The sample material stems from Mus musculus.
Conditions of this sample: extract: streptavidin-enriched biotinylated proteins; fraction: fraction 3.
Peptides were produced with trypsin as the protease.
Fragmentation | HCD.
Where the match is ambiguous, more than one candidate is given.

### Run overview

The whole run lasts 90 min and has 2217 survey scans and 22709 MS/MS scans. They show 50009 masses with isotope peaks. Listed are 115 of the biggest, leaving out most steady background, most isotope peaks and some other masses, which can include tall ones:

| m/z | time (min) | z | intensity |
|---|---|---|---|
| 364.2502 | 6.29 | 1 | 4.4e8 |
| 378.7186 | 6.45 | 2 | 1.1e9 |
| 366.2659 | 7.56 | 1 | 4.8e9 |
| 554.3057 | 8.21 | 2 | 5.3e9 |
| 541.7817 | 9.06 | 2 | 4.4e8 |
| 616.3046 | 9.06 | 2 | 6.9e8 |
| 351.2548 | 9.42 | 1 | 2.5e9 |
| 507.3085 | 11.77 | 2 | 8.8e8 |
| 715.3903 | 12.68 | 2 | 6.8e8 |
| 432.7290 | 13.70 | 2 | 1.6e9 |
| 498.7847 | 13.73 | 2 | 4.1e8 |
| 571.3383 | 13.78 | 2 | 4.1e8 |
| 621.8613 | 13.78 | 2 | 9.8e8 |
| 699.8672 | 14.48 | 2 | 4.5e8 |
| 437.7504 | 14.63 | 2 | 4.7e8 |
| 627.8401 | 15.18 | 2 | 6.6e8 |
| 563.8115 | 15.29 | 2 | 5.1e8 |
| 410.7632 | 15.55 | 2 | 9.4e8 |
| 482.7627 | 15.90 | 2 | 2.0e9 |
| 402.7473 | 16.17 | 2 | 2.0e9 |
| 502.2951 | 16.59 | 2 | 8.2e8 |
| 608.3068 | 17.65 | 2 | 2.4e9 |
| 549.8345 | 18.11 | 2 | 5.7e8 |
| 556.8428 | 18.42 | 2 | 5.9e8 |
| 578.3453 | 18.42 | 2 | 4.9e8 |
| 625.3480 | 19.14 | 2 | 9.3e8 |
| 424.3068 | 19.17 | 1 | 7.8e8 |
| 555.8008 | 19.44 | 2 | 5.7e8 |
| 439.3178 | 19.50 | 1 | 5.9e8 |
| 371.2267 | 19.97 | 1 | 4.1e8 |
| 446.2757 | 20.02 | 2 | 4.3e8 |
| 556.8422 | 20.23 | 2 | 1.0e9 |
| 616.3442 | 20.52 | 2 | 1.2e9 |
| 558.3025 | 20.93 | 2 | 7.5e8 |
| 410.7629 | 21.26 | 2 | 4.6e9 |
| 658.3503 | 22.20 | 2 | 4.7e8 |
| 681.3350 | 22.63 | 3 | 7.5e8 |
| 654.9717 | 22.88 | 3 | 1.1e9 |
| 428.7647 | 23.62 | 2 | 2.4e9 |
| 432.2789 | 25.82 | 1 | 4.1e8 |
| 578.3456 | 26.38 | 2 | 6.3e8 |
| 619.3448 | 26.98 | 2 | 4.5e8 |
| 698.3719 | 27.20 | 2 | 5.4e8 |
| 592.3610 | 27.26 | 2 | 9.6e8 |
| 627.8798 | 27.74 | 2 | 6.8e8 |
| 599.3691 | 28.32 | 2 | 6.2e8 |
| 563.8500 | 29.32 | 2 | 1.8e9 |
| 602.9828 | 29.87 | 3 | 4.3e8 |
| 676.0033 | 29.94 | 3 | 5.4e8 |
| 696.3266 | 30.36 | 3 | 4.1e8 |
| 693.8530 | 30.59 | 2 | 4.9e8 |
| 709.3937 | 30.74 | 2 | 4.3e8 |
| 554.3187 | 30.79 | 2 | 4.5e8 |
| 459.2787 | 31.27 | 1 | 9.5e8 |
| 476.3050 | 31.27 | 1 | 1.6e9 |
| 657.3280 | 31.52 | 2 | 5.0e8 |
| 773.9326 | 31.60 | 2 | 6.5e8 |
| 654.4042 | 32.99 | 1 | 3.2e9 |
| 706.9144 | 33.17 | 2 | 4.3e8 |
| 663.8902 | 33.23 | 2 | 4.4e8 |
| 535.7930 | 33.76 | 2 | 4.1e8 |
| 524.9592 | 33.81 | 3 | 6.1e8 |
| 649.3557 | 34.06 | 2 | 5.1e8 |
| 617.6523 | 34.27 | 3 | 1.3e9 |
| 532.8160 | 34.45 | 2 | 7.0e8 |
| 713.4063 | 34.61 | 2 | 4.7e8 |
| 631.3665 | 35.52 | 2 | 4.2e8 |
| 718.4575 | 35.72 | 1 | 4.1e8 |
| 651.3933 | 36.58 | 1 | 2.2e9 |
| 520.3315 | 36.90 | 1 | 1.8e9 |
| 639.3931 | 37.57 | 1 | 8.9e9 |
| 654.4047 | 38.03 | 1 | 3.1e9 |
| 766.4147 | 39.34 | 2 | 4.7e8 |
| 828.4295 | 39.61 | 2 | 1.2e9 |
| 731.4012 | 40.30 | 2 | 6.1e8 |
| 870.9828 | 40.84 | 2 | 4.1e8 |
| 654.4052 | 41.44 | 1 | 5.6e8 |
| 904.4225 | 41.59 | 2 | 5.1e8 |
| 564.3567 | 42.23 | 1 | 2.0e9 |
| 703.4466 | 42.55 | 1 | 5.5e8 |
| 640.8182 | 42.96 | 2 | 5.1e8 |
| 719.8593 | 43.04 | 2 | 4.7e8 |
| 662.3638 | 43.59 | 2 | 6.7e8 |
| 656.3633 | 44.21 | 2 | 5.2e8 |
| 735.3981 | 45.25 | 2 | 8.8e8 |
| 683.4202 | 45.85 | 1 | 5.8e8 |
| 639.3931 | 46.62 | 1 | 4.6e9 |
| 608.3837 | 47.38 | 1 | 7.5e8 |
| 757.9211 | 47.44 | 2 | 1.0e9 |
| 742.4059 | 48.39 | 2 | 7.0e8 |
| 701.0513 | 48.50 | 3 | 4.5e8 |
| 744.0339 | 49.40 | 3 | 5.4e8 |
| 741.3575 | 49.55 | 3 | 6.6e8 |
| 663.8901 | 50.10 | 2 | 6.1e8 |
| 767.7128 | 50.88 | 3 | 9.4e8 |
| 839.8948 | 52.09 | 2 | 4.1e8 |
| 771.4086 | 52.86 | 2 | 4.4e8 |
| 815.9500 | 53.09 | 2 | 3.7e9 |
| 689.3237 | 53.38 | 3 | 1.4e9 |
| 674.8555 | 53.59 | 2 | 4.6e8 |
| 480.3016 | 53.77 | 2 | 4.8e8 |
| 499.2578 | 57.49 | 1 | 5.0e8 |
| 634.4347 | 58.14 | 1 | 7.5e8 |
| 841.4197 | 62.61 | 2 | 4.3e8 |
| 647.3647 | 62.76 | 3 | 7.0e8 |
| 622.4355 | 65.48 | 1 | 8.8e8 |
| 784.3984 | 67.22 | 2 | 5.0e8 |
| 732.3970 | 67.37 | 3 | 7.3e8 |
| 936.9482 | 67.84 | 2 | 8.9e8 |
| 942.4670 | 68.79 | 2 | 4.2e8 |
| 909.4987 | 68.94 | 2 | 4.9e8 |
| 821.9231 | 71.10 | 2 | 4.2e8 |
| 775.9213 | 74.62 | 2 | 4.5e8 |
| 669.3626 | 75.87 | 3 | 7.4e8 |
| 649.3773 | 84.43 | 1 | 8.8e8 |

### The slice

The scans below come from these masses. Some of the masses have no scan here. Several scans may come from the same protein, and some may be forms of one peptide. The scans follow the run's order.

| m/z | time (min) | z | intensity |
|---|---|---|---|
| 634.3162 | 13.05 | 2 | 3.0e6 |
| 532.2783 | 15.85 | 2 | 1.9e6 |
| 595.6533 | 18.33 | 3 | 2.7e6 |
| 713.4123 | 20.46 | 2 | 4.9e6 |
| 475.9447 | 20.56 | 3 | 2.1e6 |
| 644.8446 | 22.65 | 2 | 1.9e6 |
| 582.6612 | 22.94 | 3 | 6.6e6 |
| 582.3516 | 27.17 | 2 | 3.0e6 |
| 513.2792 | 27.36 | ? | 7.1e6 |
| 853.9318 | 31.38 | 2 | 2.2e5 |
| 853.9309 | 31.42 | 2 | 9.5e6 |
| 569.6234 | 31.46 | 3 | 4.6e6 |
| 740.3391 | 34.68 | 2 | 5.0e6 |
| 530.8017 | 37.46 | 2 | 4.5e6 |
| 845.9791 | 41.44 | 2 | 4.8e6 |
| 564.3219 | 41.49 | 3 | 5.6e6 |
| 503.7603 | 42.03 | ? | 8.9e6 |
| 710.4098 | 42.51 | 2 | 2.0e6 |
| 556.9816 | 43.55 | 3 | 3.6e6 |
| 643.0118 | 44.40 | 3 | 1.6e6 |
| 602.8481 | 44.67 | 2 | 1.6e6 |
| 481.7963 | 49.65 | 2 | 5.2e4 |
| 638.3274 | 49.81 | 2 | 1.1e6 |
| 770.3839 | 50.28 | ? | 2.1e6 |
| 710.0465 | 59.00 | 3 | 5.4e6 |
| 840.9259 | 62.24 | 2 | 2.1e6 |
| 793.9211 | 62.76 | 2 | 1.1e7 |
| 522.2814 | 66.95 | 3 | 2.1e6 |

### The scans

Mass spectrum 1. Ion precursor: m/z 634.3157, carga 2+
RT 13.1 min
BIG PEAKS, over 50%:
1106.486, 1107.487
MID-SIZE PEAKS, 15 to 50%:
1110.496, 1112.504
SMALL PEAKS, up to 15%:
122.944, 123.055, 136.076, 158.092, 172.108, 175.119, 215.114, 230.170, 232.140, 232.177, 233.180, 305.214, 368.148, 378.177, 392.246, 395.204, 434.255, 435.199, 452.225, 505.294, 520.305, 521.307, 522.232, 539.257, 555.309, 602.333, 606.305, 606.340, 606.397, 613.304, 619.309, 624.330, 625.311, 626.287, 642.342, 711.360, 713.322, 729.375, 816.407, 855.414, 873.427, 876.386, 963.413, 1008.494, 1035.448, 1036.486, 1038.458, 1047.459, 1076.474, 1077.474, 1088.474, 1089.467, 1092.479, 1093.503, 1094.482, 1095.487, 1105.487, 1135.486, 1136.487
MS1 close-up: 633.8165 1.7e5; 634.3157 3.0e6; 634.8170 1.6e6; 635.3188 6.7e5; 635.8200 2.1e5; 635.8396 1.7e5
Identified fragments: 136.076 Imm-Y, 158.092 y1-NH3, 175.119 y1, 215.114 y2-NH3, 232.140 y2, 305.214 whole tag, 378.177 y3-NH3, 392.246 b1, 395.204 y3, 435.199 y4-NH3, 452.225 y4, 522.232 y5-NH3, 539.257 y5, 555.309 b2, 624.330 b3-H2O, 625.311 p-H2O^2, 626.287 y6, 642.342 b3, 711.360 b4-H2O, 713.322 y7, 729.375 b4, 816.407 b5, 855.414 b6-H2O, 873.427 b6, 876.386 y8, 1008.494 a7, 1036.486 b7, 1093.503 b8
Sequence: [TMTpro]-SYSSSGYGR - 99%

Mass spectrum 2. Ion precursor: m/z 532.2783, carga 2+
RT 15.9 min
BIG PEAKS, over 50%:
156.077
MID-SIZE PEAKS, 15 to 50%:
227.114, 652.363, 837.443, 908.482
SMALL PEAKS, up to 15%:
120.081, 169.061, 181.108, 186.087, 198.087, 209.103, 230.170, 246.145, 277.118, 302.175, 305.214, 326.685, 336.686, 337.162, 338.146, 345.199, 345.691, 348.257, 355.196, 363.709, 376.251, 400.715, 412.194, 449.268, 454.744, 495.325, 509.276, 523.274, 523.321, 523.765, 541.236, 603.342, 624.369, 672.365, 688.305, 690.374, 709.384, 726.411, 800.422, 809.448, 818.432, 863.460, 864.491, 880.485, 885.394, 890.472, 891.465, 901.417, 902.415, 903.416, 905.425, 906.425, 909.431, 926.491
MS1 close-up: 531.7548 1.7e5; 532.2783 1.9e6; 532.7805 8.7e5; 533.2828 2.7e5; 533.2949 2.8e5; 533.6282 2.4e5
Identified fragments: 120.081 Imm-F, 156.077 y1, 186.087 int. GQ, 198.087 y4-NH3^2, 209.103 y2-H2O, 227.114 y2, 277.118 int. FE, 305.214 whole tag, 337.162 y3-H2O, 338.146 y3-NH3, 348.257 a1, 376.251 b1, 412.194 y4, 495.325 a2, 523.274 p-H2O^2, 523.321 b2, 523.765 p-NH3^2, 541.236 y5, 624.369 a3, 652.363 b3, 688.305 y6, 709.384 b4, 809.448 a5, 837.443 b5, 880.485 a6, 890.472 b6-H2O, 908.482 b6
Sequence: [TMTpro]-AFEGQAH - 99%

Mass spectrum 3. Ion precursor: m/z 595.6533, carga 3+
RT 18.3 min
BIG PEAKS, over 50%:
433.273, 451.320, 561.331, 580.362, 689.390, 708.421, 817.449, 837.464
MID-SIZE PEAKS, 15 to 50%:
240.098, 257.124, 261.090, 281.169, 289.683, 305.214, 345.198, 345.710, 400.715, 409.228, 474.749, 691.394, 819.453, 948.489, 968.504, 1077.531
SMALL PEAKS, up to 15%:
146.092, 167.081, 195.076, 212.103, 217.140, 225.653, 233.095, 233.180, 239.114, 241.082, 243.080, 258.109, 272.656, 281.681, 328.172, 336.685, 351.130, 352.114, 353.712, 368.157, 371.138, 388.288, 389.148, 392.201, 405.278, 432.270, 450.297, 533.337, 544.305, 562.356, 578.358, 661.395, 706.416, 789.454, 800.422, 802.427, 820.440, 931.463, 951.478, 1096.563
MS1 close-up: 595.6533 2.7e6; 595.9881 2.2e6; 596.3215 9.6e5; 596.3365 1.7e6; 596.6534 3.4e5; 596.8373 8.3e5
Identified fragments: 233.095 int. ME-CO, 240.098 int. EQ-H2O, 243.080 int. ME-H2O, 257.124 int. QQ, 258.109 int. EQ, 261.090 int. ME, 281.681 y2-H2O^2, 305.214 whole tag, 345.710 y3-H2O^2, 371.138 int. QME-H2O, 389.148 int. QME, 405.278 a1, 433.273 b1, 451.320 y1, 533.337 a2, 544.305 b2-NH3, 561.331 b2, 562.356 y2-H2O, 580.362 y2, 661.395 a3, 689.390 b3, 691.394 y3-NH3, 708.421 y3, 789.454 a4, 800.422 b4-NH3, 817.449 b4, 819.453 y4-H2O, 820.440 y4-NH3, 837.464 y4, 931.463 b5-NH3, 948.489 b5, 951.478 y5-NH3, 968.504 y5, 1077.531 b6, 1096.563 y6
Sequence: [TMTpro]-QQQQMEQEK[TMTpro] - 99%

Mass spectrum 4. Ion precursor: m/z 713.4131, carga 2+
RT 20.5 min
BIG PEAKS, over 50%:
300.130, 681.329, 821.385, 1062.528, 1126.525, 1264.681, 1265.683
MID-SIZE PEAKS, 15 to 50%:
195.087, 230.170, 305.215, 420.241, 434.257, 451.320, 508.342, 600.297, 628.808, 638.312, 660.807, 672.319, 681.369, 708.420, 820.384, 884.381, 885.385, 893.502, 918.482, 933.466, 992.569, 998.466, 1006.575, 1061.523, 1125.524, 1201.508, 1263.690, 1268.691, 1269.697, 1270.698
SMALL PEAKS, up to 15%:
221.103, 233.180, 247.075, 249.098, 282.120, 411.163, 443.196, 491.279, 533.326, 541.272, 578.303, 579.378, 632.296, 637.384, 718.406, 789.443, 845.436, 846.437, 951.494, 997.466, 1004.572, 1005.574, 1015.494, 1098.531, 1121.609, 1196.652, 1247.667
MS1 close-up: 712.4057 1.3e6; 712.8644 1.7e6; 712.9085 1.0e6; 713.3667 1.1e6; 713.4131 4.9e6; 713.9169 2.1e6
Identified fragments: 305.215 whole tag, 434.257 b1, 451.320 y1, 508.342 y2, 533.326 b2, 637.384 y3, 708.420 y4, 718.406 b4, 789.443 b5, 893.502 y6, 918.482 b6, 992.569 y7
Sequence: [TMTpro]-EVGQAEGK[TMTpro] - 90%

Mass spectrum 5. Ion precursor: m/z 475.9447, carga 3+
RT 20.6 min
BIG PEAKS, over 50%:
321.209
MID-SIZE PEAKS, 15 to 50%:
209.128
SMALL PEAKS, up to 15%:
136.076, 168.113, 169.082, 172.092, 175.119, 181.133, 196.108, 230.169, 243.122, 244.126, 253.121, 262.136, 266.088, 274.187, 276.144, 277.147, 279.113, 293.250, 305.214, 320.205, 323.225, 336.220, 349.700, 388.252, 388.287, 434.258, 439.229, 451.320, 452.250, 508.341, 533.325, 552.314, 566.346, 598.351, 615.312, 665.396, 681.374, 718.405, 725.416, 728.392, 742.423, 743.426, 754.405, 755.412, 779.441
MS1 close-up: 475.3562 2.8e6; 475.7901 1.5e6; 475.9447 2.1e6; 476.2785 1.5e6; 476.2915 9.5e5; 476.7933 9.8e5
Same neutral mass as scan 4, at another charge and at about the same time. Shared peaks include scan 4's b1, b2, b4, y1 and y2.
Identified fragments: 305.214 whole tag, 434.258 b1, 451.320 y1, 508.341 y2, 533.325 b2, 718.405 b4
Sequence: [TMTpro]-EVGQAEGK[TMTpro] - 90%

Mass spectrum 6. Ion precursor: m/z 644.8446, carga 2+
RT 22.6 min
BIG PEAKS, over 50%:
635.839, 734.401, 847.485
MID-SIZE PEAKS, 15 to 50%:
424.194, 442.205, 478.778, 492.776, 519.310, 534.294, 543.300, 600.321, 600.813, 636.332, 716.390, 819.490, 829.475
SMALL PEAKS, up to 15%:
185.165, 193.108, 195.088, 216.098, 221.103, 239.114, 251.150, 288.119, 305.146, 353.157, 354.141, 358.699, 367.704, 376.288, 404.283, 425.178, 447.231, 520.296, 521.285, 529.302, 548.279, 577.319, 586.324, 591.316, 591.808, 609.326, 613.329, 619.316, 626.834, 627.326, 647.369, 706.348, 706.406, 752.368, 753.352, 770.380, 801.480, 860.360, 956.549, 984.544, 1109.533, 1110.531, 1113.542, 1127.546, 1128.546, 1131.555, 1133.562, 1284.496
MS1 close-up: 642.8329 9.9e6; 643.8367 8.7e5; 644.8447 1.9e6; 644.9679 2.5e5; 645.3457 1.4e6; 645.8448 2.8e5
Identified fragments: 216.098 int. QS, 221.103 int. HT-H2O, 239.114 int. HT, 251.150 int. LH, 288.119 y3-NH3, 305.146 y3, 353.157 int. HTN, 376.288 a1, 404.283 b1, 424.194 y4-H2O, 425.178 y4-NH3, 442.205 y4, 492.776 b6^2, 519.310 b2, 534.294 b7-H2O^2, 543.300 b7^2, 591.316 b8-H2O^2, 591.808 b8-NH3^2, 600.321 b8^2, 635.839 p-H2O^2, 636.332 p-NH3^2, 647.369 b3, 706.406 a4, 716.390 b4-H2O, 734.401 b4, 752.368 y7-H2O, 753.352 y7-NH3, 770.380 y7, 819.490 a5, 829.475 b5-H2O, 847.485 b5, 956.549 a6, 984.544 b6
Sequence: [TMTpro]-VDQSLHTNA - 99%

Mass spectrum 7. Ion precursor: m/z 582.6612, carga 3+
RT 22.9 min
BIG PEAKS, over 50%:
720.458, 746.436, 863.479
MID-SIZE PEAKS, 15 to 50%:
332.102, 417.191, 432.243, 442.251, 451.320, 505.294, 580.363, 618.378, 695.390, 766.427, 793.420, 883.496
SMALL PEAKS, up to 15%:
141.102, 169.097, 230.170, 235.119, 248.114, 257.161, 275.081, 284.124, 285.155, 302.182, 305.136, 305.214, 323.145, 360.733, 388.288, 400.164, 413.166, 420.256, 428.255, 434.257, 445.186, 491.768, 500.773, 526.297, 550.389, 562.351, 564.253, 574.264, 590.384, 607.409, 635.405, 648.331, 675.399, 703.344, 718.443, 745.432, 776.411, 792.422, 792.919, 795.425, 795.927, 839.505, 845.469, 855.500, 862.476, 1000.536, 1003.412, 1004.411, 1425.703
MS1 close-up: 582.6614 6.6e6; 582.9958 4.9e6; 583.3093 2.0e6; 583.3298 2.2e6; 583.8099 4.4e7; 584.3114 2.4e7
Identified fragments: 141.102 int. PA-CO, 169.097 int. PA, 235.119 int. HP, 284.124 int. PAD, 305.214 whole tag, 413.166 int. PADE, 432.243 y5^2, 434.257 b1, 442.251 b5^2, 451.320 y1, 491.768 y6-H2O^2, 500.773 y6^2, 505.294 b2, 526.297 b7^2, 562.351 y2-H2O, 580.363 y2, 590.384 a3, 618.378 b3, 648.331 b9^2, 695.390 y3, 718.443 a4, 746.436 b4, 766.427 y4, 845.469 y5-H2O, 855.500 a5, 863.479 y5, 883.496 b5, 1000.536 y6
Sequence: [TMTpro]-EAIQHPADEK[TMTpro] - 99%

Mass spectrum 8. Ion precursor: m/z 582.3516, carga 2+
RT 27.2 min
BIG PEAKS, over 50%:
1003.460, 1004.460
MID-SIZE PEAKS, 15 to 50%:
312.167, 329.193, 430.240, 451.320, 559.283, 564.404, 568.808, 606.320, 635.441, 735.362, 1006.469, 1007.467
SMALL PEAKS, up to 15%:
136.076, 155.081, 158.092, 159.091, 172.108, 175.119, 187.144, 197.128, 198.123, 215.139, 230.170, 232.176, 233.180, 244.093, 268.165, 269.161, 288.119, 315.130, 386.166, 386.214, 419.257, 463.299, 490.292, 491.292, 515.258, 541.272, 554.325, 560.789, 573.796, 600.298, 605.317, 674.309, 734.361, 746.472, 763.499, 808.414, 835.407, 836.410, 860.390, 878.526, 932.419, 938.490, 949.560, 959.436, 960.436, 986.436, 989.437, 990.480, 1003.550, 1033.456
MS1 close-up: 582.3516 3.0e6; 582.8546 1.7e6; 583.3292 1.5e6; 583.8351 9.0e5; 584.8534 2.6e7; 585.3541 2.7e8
Identified fragments: 187.144 a2, 197.128 b2-H2O, 215.139 b2, 268.165 b3-H2O, 451.320 y1, 564.404 y2, 600.298 b6, 635.441 y3, 746.472 y4-NH3, 763.499 y4, 878.526 y5, 949.560 y6
Sequence: ITADQALK[TMTpro] - 99%

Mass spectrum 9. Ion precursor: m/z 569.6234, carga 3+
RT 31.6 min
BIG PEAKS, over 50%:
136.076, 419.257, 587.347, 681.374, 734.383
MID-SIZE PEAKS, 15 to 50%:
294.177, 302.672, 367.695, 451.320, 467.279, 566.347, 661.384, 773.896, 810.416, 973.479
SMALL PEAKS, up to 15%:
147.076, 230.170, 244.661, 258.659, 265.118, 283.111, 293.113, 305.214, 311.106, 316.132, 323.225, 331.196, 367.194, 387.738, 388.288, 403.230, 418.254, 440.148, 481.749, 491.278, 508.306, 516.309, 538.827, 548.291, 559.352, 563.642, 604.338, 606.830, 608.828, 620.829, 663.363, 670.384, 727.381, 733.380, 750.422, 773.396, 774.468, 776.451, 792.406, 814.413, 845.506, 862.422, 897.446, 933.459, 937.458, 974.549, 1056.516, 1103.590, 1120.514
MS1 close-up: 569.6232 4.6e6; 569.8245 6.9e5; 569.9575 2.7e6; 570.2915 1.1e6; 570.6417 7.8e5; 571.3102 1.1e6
Identified fragments: 136.076 Imm-Y, 265.118 int. YE-CO, 283.111 int. M[Oxidation]Y-CO, 293.113 int. YE, 305.214 whole tag, 311.106 int. M[Oxidation]Y, 316.132 int. PAM[Oxidation], 419.257 b1, 440.148 int. M[Oxidation]YE, 451.320 y1, 516.309 b2, 548.291 p-CH4SO^3, 559.352 a3, 566.347 y2, 587.347 b3, 663.363 y3-H2O, 670.384 b4-CH4SO, 681.374 y3, 734.383 b4, 792.406 y4-H2O, 810.416 y4, 897.446 b5, 973.479 y5, 1056.516 y6-CH4SO, 1120.514 y6
Sequence: [TMTpro]-NPAM[Oxidation]YEN[Deamidated]DK[TMTpro] - 99%

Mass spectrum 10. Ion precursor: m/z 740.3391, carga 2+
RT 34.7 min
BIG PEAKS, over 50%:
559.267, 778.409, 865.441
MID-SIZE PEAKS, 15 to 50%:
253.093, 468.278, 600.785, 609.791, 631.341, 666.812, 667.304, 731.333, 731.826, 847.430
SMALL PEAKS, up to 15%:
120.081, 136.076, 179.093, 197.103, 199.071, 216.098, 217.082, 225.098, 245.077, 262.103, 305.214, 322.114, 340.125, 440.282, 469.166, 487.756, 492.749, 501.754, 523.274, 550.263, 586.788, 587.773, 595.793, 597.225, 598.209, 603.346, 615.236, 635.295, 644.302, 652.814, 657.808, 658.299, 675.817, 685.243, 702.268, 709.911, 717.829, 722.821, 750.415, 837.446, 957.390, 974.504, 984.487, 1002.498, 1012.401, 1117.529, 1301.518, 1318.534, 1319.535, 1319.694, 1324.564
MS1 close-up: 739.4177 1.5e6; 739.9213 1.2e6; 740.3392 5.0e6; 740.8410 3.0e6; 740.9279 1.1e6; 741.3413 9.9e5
Identified fragments: 120.081 Imm-F, 136.076 Imm-Y, 197.103 int. SH-CO, 199.071 int. DT-H2O, 216.098 int. TN, 217.082 int. DT, 225.098 int. SH, 245.077 y2-NH3, 253.093 int. HD, 262.103 y2, 305.214 whole tag, 322.114 int. SHD-H2O, 340.125 int. SHD, 440.282 a1, 468.278 b1, 492.749 b5-H2O^2, 501.754 b5^2, 550.263 b6-H2O^2, 559.267 b6^2, 597.225 y5-H2O, 598.209 y5-NH3, 600.785 b7-H2O^2, 603.346 a2, 609.791 b7^2, 615.236 y5, 631.341 b2, 657.808 b8-H2O^2, 658.299 b8-NH3^2, 666.812 b8^2, 685.243 y6-NH3, 702.268 y6, 731.333 p-H2O^2, 731.826 p-NH3^2, 750.415 a3, 778.409 b3, 837.446 a4, 847.430 b4-H2O, 865.441 b4, 974.504 a5, 984.487 b5-H2O, 1002.498 b5, 1012.401 y8, 1117.529 b6
Sequence: [TMTpro]-YYFSHDTNE - 99%

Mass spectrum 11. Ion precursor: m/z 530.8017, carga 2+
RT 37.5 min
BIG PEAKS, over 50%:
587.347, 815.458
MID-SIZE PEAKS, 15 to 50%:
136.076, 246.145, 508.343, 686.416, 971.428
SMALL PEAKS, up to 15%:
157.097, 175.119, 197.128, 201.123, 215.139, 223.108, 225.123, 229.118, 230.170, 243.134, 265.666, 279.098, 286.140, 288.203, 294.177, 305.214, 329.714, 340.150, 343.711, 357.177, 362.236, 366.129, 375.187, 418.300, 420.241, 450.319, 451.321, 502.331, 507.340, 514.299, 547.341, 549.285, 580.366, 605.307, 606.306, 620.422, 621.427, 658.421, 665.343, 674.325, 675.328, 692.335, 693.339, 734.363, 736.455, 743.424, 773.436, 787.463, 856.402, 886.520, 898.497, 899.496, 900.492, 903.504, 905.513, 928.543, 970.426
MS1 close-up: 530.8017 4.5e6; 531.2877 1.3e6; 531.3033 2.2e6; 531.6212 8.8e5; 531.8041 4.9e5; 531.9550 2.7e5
Identified fragments: 157.097 int. GV, 215.139 int. EL-CO, 225.123 int. EL-H2O, 229.118 y2-NH3, 243.134 int. EL, 246.145 y2, 286.140 int. GVE, 305.214 whole tag, 357.177 y3-H2O, 362.236 b1, 375.187 y3, 502.331 a3, 587.347 b4, 658.421 a5, 686.416 b5, 787.463 a6, 815.458 b6, 928.543 b7
Sequence: [TMTpro]-GPAGVELN - 98%

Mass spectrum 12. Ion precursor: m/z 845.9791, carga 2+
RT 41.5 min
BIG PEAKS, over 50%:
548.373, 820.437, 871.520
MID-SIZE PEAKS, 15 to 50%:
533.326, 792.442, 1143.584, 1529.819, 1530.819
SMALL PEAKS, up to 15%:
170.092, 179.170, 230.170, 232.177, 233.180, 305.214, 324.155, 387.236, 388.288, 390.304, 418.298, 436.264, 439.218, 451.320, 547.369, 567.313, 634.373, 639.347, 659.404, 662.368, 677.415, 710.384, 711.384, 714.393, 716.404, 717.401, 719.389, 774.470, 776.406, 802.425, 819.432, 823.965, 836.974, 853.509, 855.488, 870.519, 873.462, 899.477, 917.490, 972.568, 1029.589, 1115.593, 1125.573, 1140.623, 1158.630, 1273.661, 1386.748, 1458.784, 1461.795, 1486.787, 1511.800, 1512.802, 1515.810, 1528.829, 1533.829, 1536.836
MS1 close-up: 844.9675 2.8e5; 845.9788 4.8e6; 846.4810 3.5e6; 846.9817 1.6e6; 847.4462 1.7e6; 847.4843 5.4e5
Identified fragments: 305.214 whole tag, 324.155 int. PPE, 390.304 a1, 418.298 b1, 436.264 y5^2, 451.320 y1, 533.326 b2, 548.373 y2, 634.373 a3, 659.404 y3-H2O, 662.368 b3, 677.415 y3, 719.389 b4, 774.470 y4, 792.442 a5, 802.425 b5-H2O, 820.437 b5, 836.974 p-H2O^2, 853.509 y5-H2O, 871.520 y5, 899.477 b6-H2O, 917.490 b6, 972.568 y6, 1029.589 y7, 1115.593 a8, 1125.573 b8-H2O, 1140.623 y8-H2O, 1143.584 b8, 1158.630 y8, 1273.661 y9
Sequence: [TMTpro]-LDEGTPPEPK[TMTpro] - 99%

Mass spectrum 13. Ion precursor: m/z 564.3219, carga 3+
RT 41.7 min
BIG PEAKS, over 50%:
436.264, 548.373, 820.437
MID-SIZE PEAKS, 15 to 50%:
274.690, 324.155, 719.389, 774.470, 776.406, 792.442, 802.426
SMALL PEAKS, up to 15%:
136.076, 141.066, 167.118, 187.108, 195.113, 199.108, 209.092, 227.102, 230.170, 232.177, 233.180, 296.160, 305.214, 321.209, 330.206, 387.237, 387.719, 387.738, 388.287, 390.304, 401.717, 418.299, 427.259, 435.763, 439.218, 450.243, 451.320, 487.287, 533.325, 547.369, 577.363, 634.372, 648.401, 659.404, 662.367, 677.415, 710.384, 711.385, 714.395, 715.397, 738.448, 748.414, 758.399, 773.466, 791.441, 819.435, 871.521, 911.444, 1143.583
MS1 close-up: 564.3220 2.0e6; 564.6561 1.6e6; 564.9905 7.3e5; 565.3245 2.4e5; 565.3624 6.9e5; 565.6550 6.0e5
Same neutral mass as scan 12, in a different charge state and at about the same time. Recurring here: that scan's b5, b8, y1, y2, y3, y4, y5 and y5^2.
Identified fragments: 167.118 int. PP-CO, 195.113 int. PP, 199.108 int. TP, 209.092 int. PE-H2O, 227.102 int. PE, 274.690 y2^2, 296.160 int. TPP, 305.214 whole tag, 324.155 int. PPE, 330.206 y3-H2O^2, 387.738 y4^2, 390.304 a1, 418.299 b1, 427.259 y5-H2O^2, 436.264 y5^2, 451.320 y1, 533.325 b2, 548.373 y2, 634.372 a3, 659.404 y3-H2O, 662.367 b3, 677.415 y3, 719.389 b4, 774.470 y4, 792.442 a5, 802.426 b5-H2O, 820.437 b5, 871.521 y5, 1143.583 b8
Sequence: [TMTpro]-LDEGTPPEPK[TMTpro] - 99%

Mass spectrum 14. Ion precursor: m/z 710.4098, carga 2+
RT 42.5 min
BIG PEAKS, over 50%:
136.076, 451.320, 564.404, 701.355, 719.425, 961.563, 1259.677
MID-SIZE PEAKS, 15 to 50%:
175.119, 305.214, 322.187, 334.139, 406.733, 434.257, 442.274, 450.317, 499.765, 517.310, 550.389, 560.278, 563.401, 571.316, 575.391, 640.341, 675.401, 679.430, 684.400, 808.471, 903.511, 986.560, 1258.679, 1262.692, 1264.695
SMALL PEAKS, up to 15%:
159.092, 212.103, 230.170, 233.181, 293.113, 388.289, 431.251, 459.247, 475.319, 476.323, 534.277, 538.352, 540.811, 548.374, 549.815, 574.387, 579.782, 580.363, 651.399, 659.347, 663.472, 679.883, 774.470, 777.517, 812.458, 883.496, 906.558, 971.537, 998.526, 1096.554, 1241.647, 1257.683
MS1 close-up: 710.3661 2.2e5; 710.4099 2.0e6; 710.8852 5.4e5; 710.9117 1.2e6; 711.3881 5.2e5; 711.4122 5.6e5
Identified fragments: 175.119 y1, 305.214 whole tag, 434.257 b1, 517.310 y4, 675.401 b3, 774.470 b4, 903.511 b5, 986.560 y8
Sequence: [TMTpro]-EQIVELQTR - 90%

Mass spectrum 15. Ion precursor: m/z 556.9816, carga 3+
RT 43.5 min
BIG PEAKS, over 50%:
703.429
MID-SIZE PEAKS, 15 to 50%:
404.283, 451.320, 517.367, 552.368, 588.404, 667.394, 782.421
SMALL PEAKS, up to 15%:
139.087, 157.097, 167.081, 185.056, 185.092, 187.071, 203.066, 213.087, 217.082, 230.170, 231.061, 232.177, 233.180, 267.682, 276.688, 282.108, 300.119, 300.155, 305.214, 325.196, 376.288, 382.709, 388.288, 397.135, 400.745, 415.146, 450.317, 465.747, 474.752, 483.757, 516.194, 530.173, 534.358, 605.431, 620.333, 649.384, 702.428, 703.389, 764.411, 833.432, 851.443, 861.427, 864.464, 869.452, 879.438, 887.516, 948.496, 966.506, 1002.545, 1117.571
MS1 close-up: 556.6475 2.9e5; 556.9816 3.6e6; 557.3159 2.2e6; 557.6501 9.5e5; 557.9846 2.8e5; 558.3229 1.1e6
Identified fragments: 157.097 int. PS-CO, 167.081 int. PS-H2O, 185.056 int. SD-H2O, 185.092 int. PS, 187.071 int. AD, 203.066 int. SD, 213.087 int. DP, 217.082 int. DT, 231.061 int. DD, 267.682 y2-H2O^2, 276.688 y2^2, 282.108 int. DPS-H2O, 300.119 int. DPS, 300.155 int. LAD, 305.214 whole tag, 325.196 y3-H2O^2, 376.288 a1, 382.709 y4-H2O^2, 404.283 b1, 415.146 int. DPSD, 451.320 y1, 474.752 y6-H2O^2, 483.757 y6^2, 516.194 int. PSDDT, 517.367 b2, 534.358 y2-H2O, 552.368 y2, 588.404 b3, 649.384 y3-H2O, 667.394 y3, 703.429 b4, 764.411 y4-H2O, 782.421 y4, 851.443 y5-H2O, 869.452 y5, 887.516 b6, 948.496 y6-H2O, 966.506 y6, 1002.545 b7, 1117.571 b8
Sequence: [TMTpro]-VLADPSDDTK[TMTpro] - 99%

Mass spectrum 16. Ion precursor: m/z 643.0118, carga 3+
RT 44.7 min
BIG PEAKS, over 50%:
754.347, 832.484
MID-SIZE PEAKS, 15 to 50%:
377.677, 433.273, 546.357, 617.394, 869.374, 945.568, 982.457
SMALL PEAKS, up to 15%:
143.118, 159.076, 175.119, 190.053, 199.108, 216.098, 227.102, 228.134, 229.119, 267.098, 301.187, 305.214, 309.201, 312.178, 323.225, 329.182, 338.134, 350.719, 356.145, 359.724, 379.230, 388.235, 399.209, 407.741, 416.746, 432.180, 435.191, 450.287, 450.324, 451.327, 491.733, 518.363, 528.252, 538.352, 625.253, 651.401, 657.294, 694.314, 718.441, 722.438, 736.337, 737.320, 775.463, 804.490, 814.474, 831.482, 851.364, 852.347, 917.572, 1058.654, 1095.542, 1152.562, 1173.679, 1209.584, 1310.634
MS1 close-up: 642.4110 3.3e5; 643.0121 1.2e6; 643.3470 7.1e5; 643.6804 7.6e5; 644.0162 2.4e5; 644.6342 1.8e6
Identified fragments: 159.076 int. TG, 175.119 y1, 199.108 int. PE-CO, 216.098 int. TGG, 227.102 int. PE, 228.134 int. GGI, 229.119 int. ID, 305.214 whole tag, 312.178 y2, 329.182 int. TGGI, 338.134 int. PEE-H2O, 356.145 int. PEE, 377.677 y6^2, 399.209 y3, 433.273 b1, 435.191 y7^2, 491.733 y8^2, 518.363 a2, 528.252 y4, 546.357 b2, 617.394 b3, 657.294 y5, 718.441 b4, 736.337 y6-H2O, 737.320 y6-NH3, 754.347 y6, 775.463 b5, 804.490 a6, 814.474 b6-H2O, 832.484 b6, 851.364 y7-H2O, 852.347 y7-NH3, 869.374 y7, 917.572 a7, 945.568 b7, 982.457 y8, 1058.654 b8, 1095.542 y9, 1152.562 y10, 1173.679 b9, 1209.584 y11, 1310.634 y12
Sequence: [TMTpro]-QIATGGIIDPEESHR - 99%

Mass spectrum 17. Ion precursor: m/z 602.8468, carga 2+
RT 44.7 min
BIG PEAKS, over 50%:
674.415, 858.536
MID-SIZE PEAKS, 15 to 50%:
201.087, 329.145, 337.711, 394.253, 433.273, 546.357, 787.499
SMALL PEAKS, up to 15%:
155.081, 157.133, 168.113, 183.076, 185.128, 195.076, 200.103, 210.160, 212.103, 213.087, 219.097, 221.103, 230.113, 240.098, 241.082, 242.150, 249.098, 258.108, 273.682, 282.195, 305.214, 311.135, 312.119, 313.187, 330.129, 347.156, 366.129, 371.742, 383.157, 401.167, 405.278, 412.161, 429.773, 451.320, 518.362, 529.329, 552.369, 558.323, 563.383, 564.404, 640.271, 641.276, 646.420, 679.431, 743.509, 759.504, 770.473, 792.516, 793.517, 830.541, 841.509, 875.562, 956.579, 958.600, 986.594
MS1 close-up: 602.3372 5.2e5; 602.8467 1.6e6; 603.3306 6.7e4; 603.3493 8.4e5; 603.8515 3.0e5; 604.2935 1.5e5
Identified fragments: 157.133 int. LA-CO, 185.128 int. LA, 200.103 int. AQ, 201.087 y2-H2O, 219.097 y2, 230.113 int. QE-CO, 240.098 int. QE-H2O, 242.150 int. LQ, 258.108 int. QE, 305.214 whole tag, 313.187 int. QLA, 329.145 y3-H2O, 330.129 y3-NH3, 347.156 y3, 401.167 y4-NH3, 405.278 a1, 433.273 b1, 518.362 a2, 529.329 b2-NH3, 546.357 b2, 646.420 a3, 674.415 b3, 759.504 a4, 770.473 b4-NH3, 787.499 b4, 830.541 a5, 841.509 b5-NH3, 858.536 b5, 958.600 a6, 986.594 b6
Sequence: [TMTpro]-QLQLAQEA - 99%

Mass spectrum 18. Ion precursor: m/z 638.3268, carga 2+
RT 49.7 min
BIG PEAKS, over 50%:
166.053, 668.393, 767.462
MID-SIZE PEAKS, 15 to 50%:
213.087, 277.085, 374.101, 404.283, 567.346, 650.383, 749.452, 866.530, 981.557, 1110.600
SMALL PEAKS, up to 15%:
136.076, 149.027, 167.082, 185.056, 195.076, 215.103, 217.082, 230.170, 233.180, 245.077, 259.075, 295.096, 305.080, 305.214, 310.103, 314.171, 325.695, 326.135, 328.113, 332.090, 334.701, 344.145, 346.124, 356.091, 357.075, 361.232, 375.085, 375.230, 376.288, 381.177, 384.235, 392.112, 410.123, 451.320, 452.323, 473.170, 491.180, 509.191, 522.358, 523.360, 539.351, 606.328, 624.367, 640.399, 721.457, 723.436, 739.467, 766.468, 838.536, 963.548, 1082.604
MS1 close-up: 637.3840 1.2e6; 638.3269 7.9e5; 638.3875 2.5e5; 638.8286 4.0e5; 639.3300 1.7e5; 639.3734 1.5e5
Identified fragments: 136.076 Imm-Y, 166.053 y1, 215.103 int. VD, 217.082 int. DE-CO, 245.077 int. DE, 277.085 y2-H2O, 295.096 y2, 305.214 whole tag, 314.171 int. VVD, 326.135 int. VDE-H2O, 344.145 int. VDE, 346.124 y3-CH4SO, 376.288 a1, 392.112 y3-H2O, 404.283 b1, 410.123 y3, 491.180 y4-H2O, 509.191 y4, 539.351 a2, 567.346 b2, 606.328 p-CH4SO^2, 640.399 a3, 650.383 b3-H2O, 668.393 b3, 739.467 a4, 749.452 b4-H2O, 767.462 b4, 838.536 a5, 866.530 b5, 963.548 b6-H2O, 981.557 b6, 1082.604 a7, 1110.600 b7
Sequence: [TMTpro]-VYTVVDEM[Oxidation] - 99%

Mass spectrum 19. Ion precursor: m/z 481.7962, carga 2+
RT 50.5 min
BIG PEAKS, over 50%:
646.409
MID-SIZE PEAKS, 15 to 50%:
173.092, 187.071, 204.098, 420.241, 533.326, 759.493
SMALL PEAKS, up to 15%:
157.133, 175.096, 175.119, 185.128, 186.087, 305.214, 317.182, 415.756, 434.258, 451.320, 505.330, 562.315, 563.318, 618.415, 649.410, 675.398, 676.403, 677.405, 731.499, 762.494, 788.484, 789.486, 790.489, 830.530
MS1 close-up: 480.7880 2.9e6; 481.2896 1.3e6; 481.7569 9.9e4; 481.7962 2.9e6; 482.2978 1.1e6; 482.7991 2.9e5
Identified fragments: 173.092 y2, 305.214 whole tag, 434.258 b1, 562.315 b3, 563.318 b3 isotope, 675.398 b4, 676.403 b4 isotope, 677.405 b4 2nd isotope, 788.484 b5, 789.486 b5 isotope, 790.489 b5 2nd isotope
Sequence: [TMTpro]-EAGLLPG as its M+2 isotope - 50%

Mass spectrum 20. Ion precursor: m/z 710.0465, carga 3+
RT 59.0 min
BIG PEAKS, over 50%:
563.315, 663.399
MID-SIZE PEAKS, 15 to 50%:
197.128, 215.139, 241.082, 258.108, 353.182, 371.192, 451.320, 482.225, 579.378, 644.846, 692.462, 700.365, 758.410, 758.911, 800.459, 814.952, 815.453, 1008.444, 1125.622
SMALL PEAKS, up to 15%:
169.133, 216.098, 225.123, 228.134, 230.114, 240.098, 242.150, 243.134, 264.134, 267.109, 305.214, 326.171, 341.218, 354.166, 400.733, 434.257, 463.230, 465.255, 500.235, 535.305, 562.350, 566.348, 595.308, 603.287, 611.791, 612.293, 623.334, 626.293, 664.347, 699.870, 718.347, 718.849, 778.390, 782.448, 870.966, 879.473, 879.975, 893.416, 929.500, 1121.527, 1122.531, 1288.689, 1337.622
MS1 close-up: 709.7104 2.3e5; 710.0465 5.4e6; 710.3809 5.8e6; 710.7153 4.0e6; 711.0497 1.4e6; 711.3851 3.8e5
Identified fragments: 169.133 int. PV-CO, 197.128 int. PV, 215.139 a2, 225.123 b2-H2O, 228.134 int. VQ, 230.114 int. QE-CO, 240.098 int. QE-H2O, 242.150 int. LQ, 243.134 b2, 258.108 int. QE, 267.109 int. EH, 305.214 whole tag, 326.171 int. PVE, 341.218 int. LVQ, 353.182 b3-H2O, 354.166 b3-NH3, 371.192 b3, 400.733 y4^2, 451.320 y1, 463.230 int. PVEH, 465.255 y5^2, 482.225 b4-H2O, 500.235 b4, 563.315 y7^2, 566.348 y2, 595.308 b5-H2O, 644.846 y8^2, 663.399 y3, 699.870 y9-H2O^2, 700.365 y9-NH3^2, 758.410 y10^2, 758.911 y10^2 isotope, 782.448 y4-H2O, 800.459 y4, 814.952 y11^2, 815.453 y11^2 isotope, 870.966 y12-NH3^2, 879.473 y12^2, 879.975 y12^2 isotope, 929.500 y5, 1125.622 y7, 1288.689 y8
Sequence: ELQELVQYPVEHPDK[TMTpro] - 99%

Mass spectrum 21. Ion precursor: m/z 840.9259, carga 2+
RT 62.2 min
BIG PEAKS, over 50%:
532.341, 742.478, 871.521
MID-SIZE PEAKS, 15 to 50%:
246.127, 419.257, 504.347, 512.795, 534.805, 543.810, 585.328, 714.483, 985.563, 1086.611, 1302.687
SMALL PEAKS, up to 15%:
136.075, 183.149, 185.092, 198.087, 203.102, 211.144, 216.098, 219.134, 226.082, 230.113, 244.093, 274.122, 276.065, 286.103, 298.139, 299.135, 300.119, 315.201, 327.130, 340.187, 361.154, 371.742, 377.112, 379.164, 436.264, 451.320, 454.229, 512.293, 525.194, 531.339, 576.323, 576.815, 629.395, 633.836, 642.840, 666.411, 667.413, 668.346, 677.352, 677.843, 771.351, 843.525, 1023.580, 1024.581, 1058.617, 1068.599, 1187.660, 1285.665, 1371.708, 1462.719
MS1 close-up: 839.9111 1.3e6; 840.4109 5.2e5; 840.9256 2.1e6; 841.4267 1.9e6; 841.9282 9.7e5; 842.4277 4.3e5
Identified fragments: 183.149 int. LP-CO, 185.092 int. TT-H2O, 198.087 int. NT-H2O, 203.102 int. TT, 211.144 int. LP, 216.098 int. NT, 219.134 y2, 226.082 int. EN-H2O, 244.093 int. EN, 246.127 int. C[Carbamidomethyl]L-CO, 274.122 int. C[Carbamidomethyl]L, 276.065 int. DC[Carbamidomethyl], 340.187 int. PIE, 361.154 y3-H2O, 377.112 int. TDC[Carbamidomethyl], 379.164 y3, 419.257 b1, 454.229 int. PIEN, 504.347 a2, 532.341 b2, 629.395 b3, 714.483 a4, 742.478 b4, 843.525 a5, 871.521 b5, 985.563 b6, 1058.617 a7, 1068.599 b7-H2O, 1086.611 b7, 1187.660 b8, 1285.665 b9-NH3, 1302.687 b9, 1462.719 b10
Sequence: [TMTpro]-NLPIENTTDC[Carbamidomethyl]LS - 99%

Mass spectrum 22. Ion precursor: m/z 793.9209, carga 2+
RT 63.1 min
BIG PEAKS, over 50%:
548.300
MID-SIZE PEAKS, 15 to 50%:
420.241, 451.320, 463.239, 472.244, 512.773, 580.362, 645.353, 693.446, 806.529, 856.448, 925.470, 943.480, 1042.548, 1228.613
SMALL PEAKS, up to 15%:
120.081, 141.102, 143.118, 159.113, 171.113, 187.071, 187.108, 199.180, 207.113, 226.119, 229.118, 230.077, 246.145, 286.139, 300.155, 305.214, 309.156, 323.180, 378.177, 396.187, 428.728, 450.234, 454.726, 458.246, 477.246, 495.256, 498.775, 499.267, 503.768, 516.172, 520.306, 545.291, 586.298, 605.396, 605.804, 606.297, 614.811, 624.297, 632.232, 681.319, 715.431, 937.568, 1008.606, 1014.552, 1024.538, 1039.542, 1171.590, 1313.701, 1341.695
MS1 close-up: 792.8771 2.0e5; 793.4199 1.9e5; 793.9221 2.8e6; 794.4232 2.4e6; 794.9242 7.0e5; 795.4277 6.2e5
Identified fragments: 143.118 int. GL-CO, 159.113 int. SV-CO, 171.113 int. GL, 187.071 int. EG, 187.108 int. SV, 226.119 int. QP, 229.118 y2-NH3, 246.145 y2, 286.139 int. VEG, 300.155 int. EGL, 305.214 whole tag, 309.156 int. PPN, 396.187 int. PPNS, 420.241 b1, 495.256 int. PPNSV, 520.306 a2, 545.291 y5, 548.300 b2, 624.297 int. PPNSVE, 645.353 b3, 856.448 b5, 925.470 b6-H2O, 943.480 b6, 1014.552 a7, 1024.538 b7-H2O, 1039.542 y10, 1042.548 b7, 1171.590 b8, 1228.613 b9, 1313.701 a10, 1341.695 b10
Sequence: [TMTpro]-DQPPNSVEGLLN - 99%

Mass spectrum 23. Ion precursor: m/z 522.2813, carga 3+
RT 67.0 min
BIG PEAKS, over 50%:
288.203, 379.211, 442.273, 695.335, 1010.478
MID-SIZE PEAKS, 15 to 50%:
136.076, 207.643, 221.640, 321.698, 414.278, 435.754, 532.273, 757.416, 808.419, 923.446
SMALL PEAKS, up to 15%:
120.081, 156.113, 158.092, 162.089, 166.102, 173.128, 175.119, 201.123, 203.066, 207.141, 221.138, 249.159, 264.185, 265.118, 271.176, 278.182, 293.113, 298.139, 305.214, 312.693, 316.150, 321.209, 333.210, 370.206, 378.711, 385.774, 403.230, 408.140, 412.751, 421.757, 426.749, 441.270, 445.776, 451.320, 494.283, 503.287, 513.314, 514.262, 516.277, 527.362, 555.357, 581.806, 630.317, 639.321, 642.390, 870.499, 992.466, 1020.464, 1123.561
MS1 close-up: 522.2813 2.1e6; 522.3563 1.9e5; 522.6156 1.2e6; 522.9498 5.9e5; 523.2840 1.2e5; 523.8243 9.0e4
Identified fragments: 136.076 Imm-Y, 158.092 y1-NH3, 173.128 int. IS-CO, 175.119 y1, 201.123 int. IS, 203.066 int. SD, 221.640 b1^2, 265.118 int. YE-CO, 271.176 y2-NH3, 278.182 b2^2, 288.203 y2, 293.113 int. YE, 298.139 int. ISD-H2O, 305.214 whole tag, 312.693 b3-H2O^2, 316.150 int. ISD, 321.698 b3^2, 370.206 b4-H2O^2, 379.211 b4^2, 403.230 y3, 408.140 int. YED, 414.278 a1, 426.749 b5-H2O^2, 435.754 b5^2, 442.273 b1, 514.262 y4-H2O, 516.277 p-H2O^3, 527.362 a2, 532.273 y4, 555.357 b2, 581.806 b7^2, 630.317 b8-H2O^2, 639.321 b8^2, 642.390 b3, 695.335 y5, 757.416 b4, 808.419 y6, 870.499 b5, 923.446 y7, 992.466 y8-H2O, 1010.478 y8, 1123.561 y9
Sequence: [TMTpro]-HISDLYEDLR - 99%

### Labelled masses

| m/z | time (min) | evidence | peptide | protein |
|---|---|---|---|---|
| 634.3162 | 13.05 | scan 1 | [TMTpro]-SYSSSGYGR | Plec |
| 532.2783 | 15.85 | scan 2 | [TMTpro]-AFEGQAH | Slc2a3 |
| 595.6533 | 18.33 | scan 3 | [TMTpro]-QQQQMEQEK[TMTpro] | Plec |
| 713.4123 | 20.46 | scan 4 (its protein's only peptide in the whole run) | [TMTpro]-EVGQAEGK[TMTpro] | Xk (rests on one peptide) |
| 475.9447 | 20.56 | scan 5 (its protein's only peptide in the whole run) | [TMTpro]-EVGQAEGK[TMTpro] | Xk (rests on one peptide) |
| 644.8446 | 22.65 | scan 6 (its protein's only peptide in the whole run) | [TMTpro]-VDQSLHTNA | Nln (rests on one peptide) |
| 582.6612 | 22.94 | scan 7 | [TMTpro]-EAIQHPADEK[TMTpro] | Cyrib |
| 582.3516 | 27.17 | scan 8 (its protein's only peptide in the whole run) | ITADQALK[TMTpro] | Camk2g (rests on one peptide) |
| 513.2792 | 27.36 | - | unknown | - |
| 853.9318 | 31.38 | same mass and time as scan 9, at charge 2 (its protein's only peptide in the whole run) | [TMTpro]-NPAM[Oxidation]YEN[Deamidated]DK[TMTpro] | Uqcrq (rests on one peptide) |
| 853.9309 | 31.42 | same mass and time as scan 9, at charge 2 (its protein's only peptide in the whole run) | [TMTpro]-NPAM[Oxidation]YEN[Deamidated]DK[TMTpro] | Uqcrq (rests on one peptide) |
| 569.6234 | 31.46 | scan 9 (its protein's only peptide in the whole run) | [TMTpro]-NPAM[Oxidation]YEN[Deamidated]DK[TMTpro] | Uqcrq (rests on one peptide) |
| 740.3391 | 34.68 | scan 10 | [TMTpro]-YYFSHDTNE | Uba6 |
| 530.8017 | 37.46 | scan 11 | [TMTpro]-GPAGVELN | Slc2a3 |
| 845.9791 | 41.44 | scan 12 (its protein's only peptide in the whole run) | [TMTpro]-LDEGTPPEPK[TMTpro] | Tln2 (rests on one peptide) |
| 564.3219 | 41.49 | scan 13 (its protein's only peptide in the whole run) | [TMTpro]-LDEGTPPEPK[TMTpro] | Tln2 (rests on one peptide) |
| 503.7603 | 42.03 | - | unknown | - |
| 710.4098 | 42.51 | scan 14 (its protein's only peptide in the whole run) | [TMTpro]-EQIVELQTR | Rb1cc1 (rests on one peptide) |
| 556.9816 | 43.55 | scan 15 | [TMTpro]-VLADPSDDTK[TMTpro] | Plec |
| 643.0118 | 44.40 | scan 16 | [TMTpro]-QIATGGIIDPEESHR | Plec |
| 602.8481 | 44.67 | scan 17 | [TMTpro]-QLQLAQEA | Plec (or a close relative) |
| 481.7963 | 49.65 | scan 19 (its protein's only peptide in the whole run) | [TMTpro]-EAGLLPG as its M+2 isotope (uncertain) | Ap5z1, if the peptide is right (rests on one peptide) |
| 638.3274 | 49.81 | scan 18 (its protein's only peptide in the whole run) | [TMTpro]-VYTVVDEM[Oxidation] | Ap2s1 (rests on one peptide) |
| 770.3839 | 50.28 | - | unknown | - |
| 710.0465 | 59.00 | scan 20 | ELQELVQYPVEHPDK[TMTpro] | Vcp |
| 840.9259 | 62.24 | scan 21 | [TMTpro]-NLPIENTTDC[Carbamidomethyl]LS | Cyrib |
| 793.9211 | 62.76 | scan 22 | [TMTpro]-DQPPNSVEGLLN | Cyrib |
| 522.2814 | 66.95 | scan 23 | [TMTpro]-HISDLYEDLR | Plec |

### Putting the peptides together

- Scans 1, 3, 15, 16, 17 and 23: 6 peptides of Plectin (Plec, Q9QXS1). These scans cover residues 210-219, 2180-2187, 2682-2690, 3645-3654, 4190-4204 and 4665-4673 of its 4691 residues. 1 of the peptides could also come from a close relative.
- Scans 2 and 11: 2 peptides of Solute carrier family 2, facilitated glucose transporter member 3 (Slc2a3, P32037). These scans cover residues 464-470 and 474-481 of its 493 residues.
- Scans 7, 21 and 22: 3 peptides of CYFIP-related Rac1 interactor B (Cyrib, Q921M7). These scans cover residues 65-74, 214-225 and 290-301 of its 324 residues.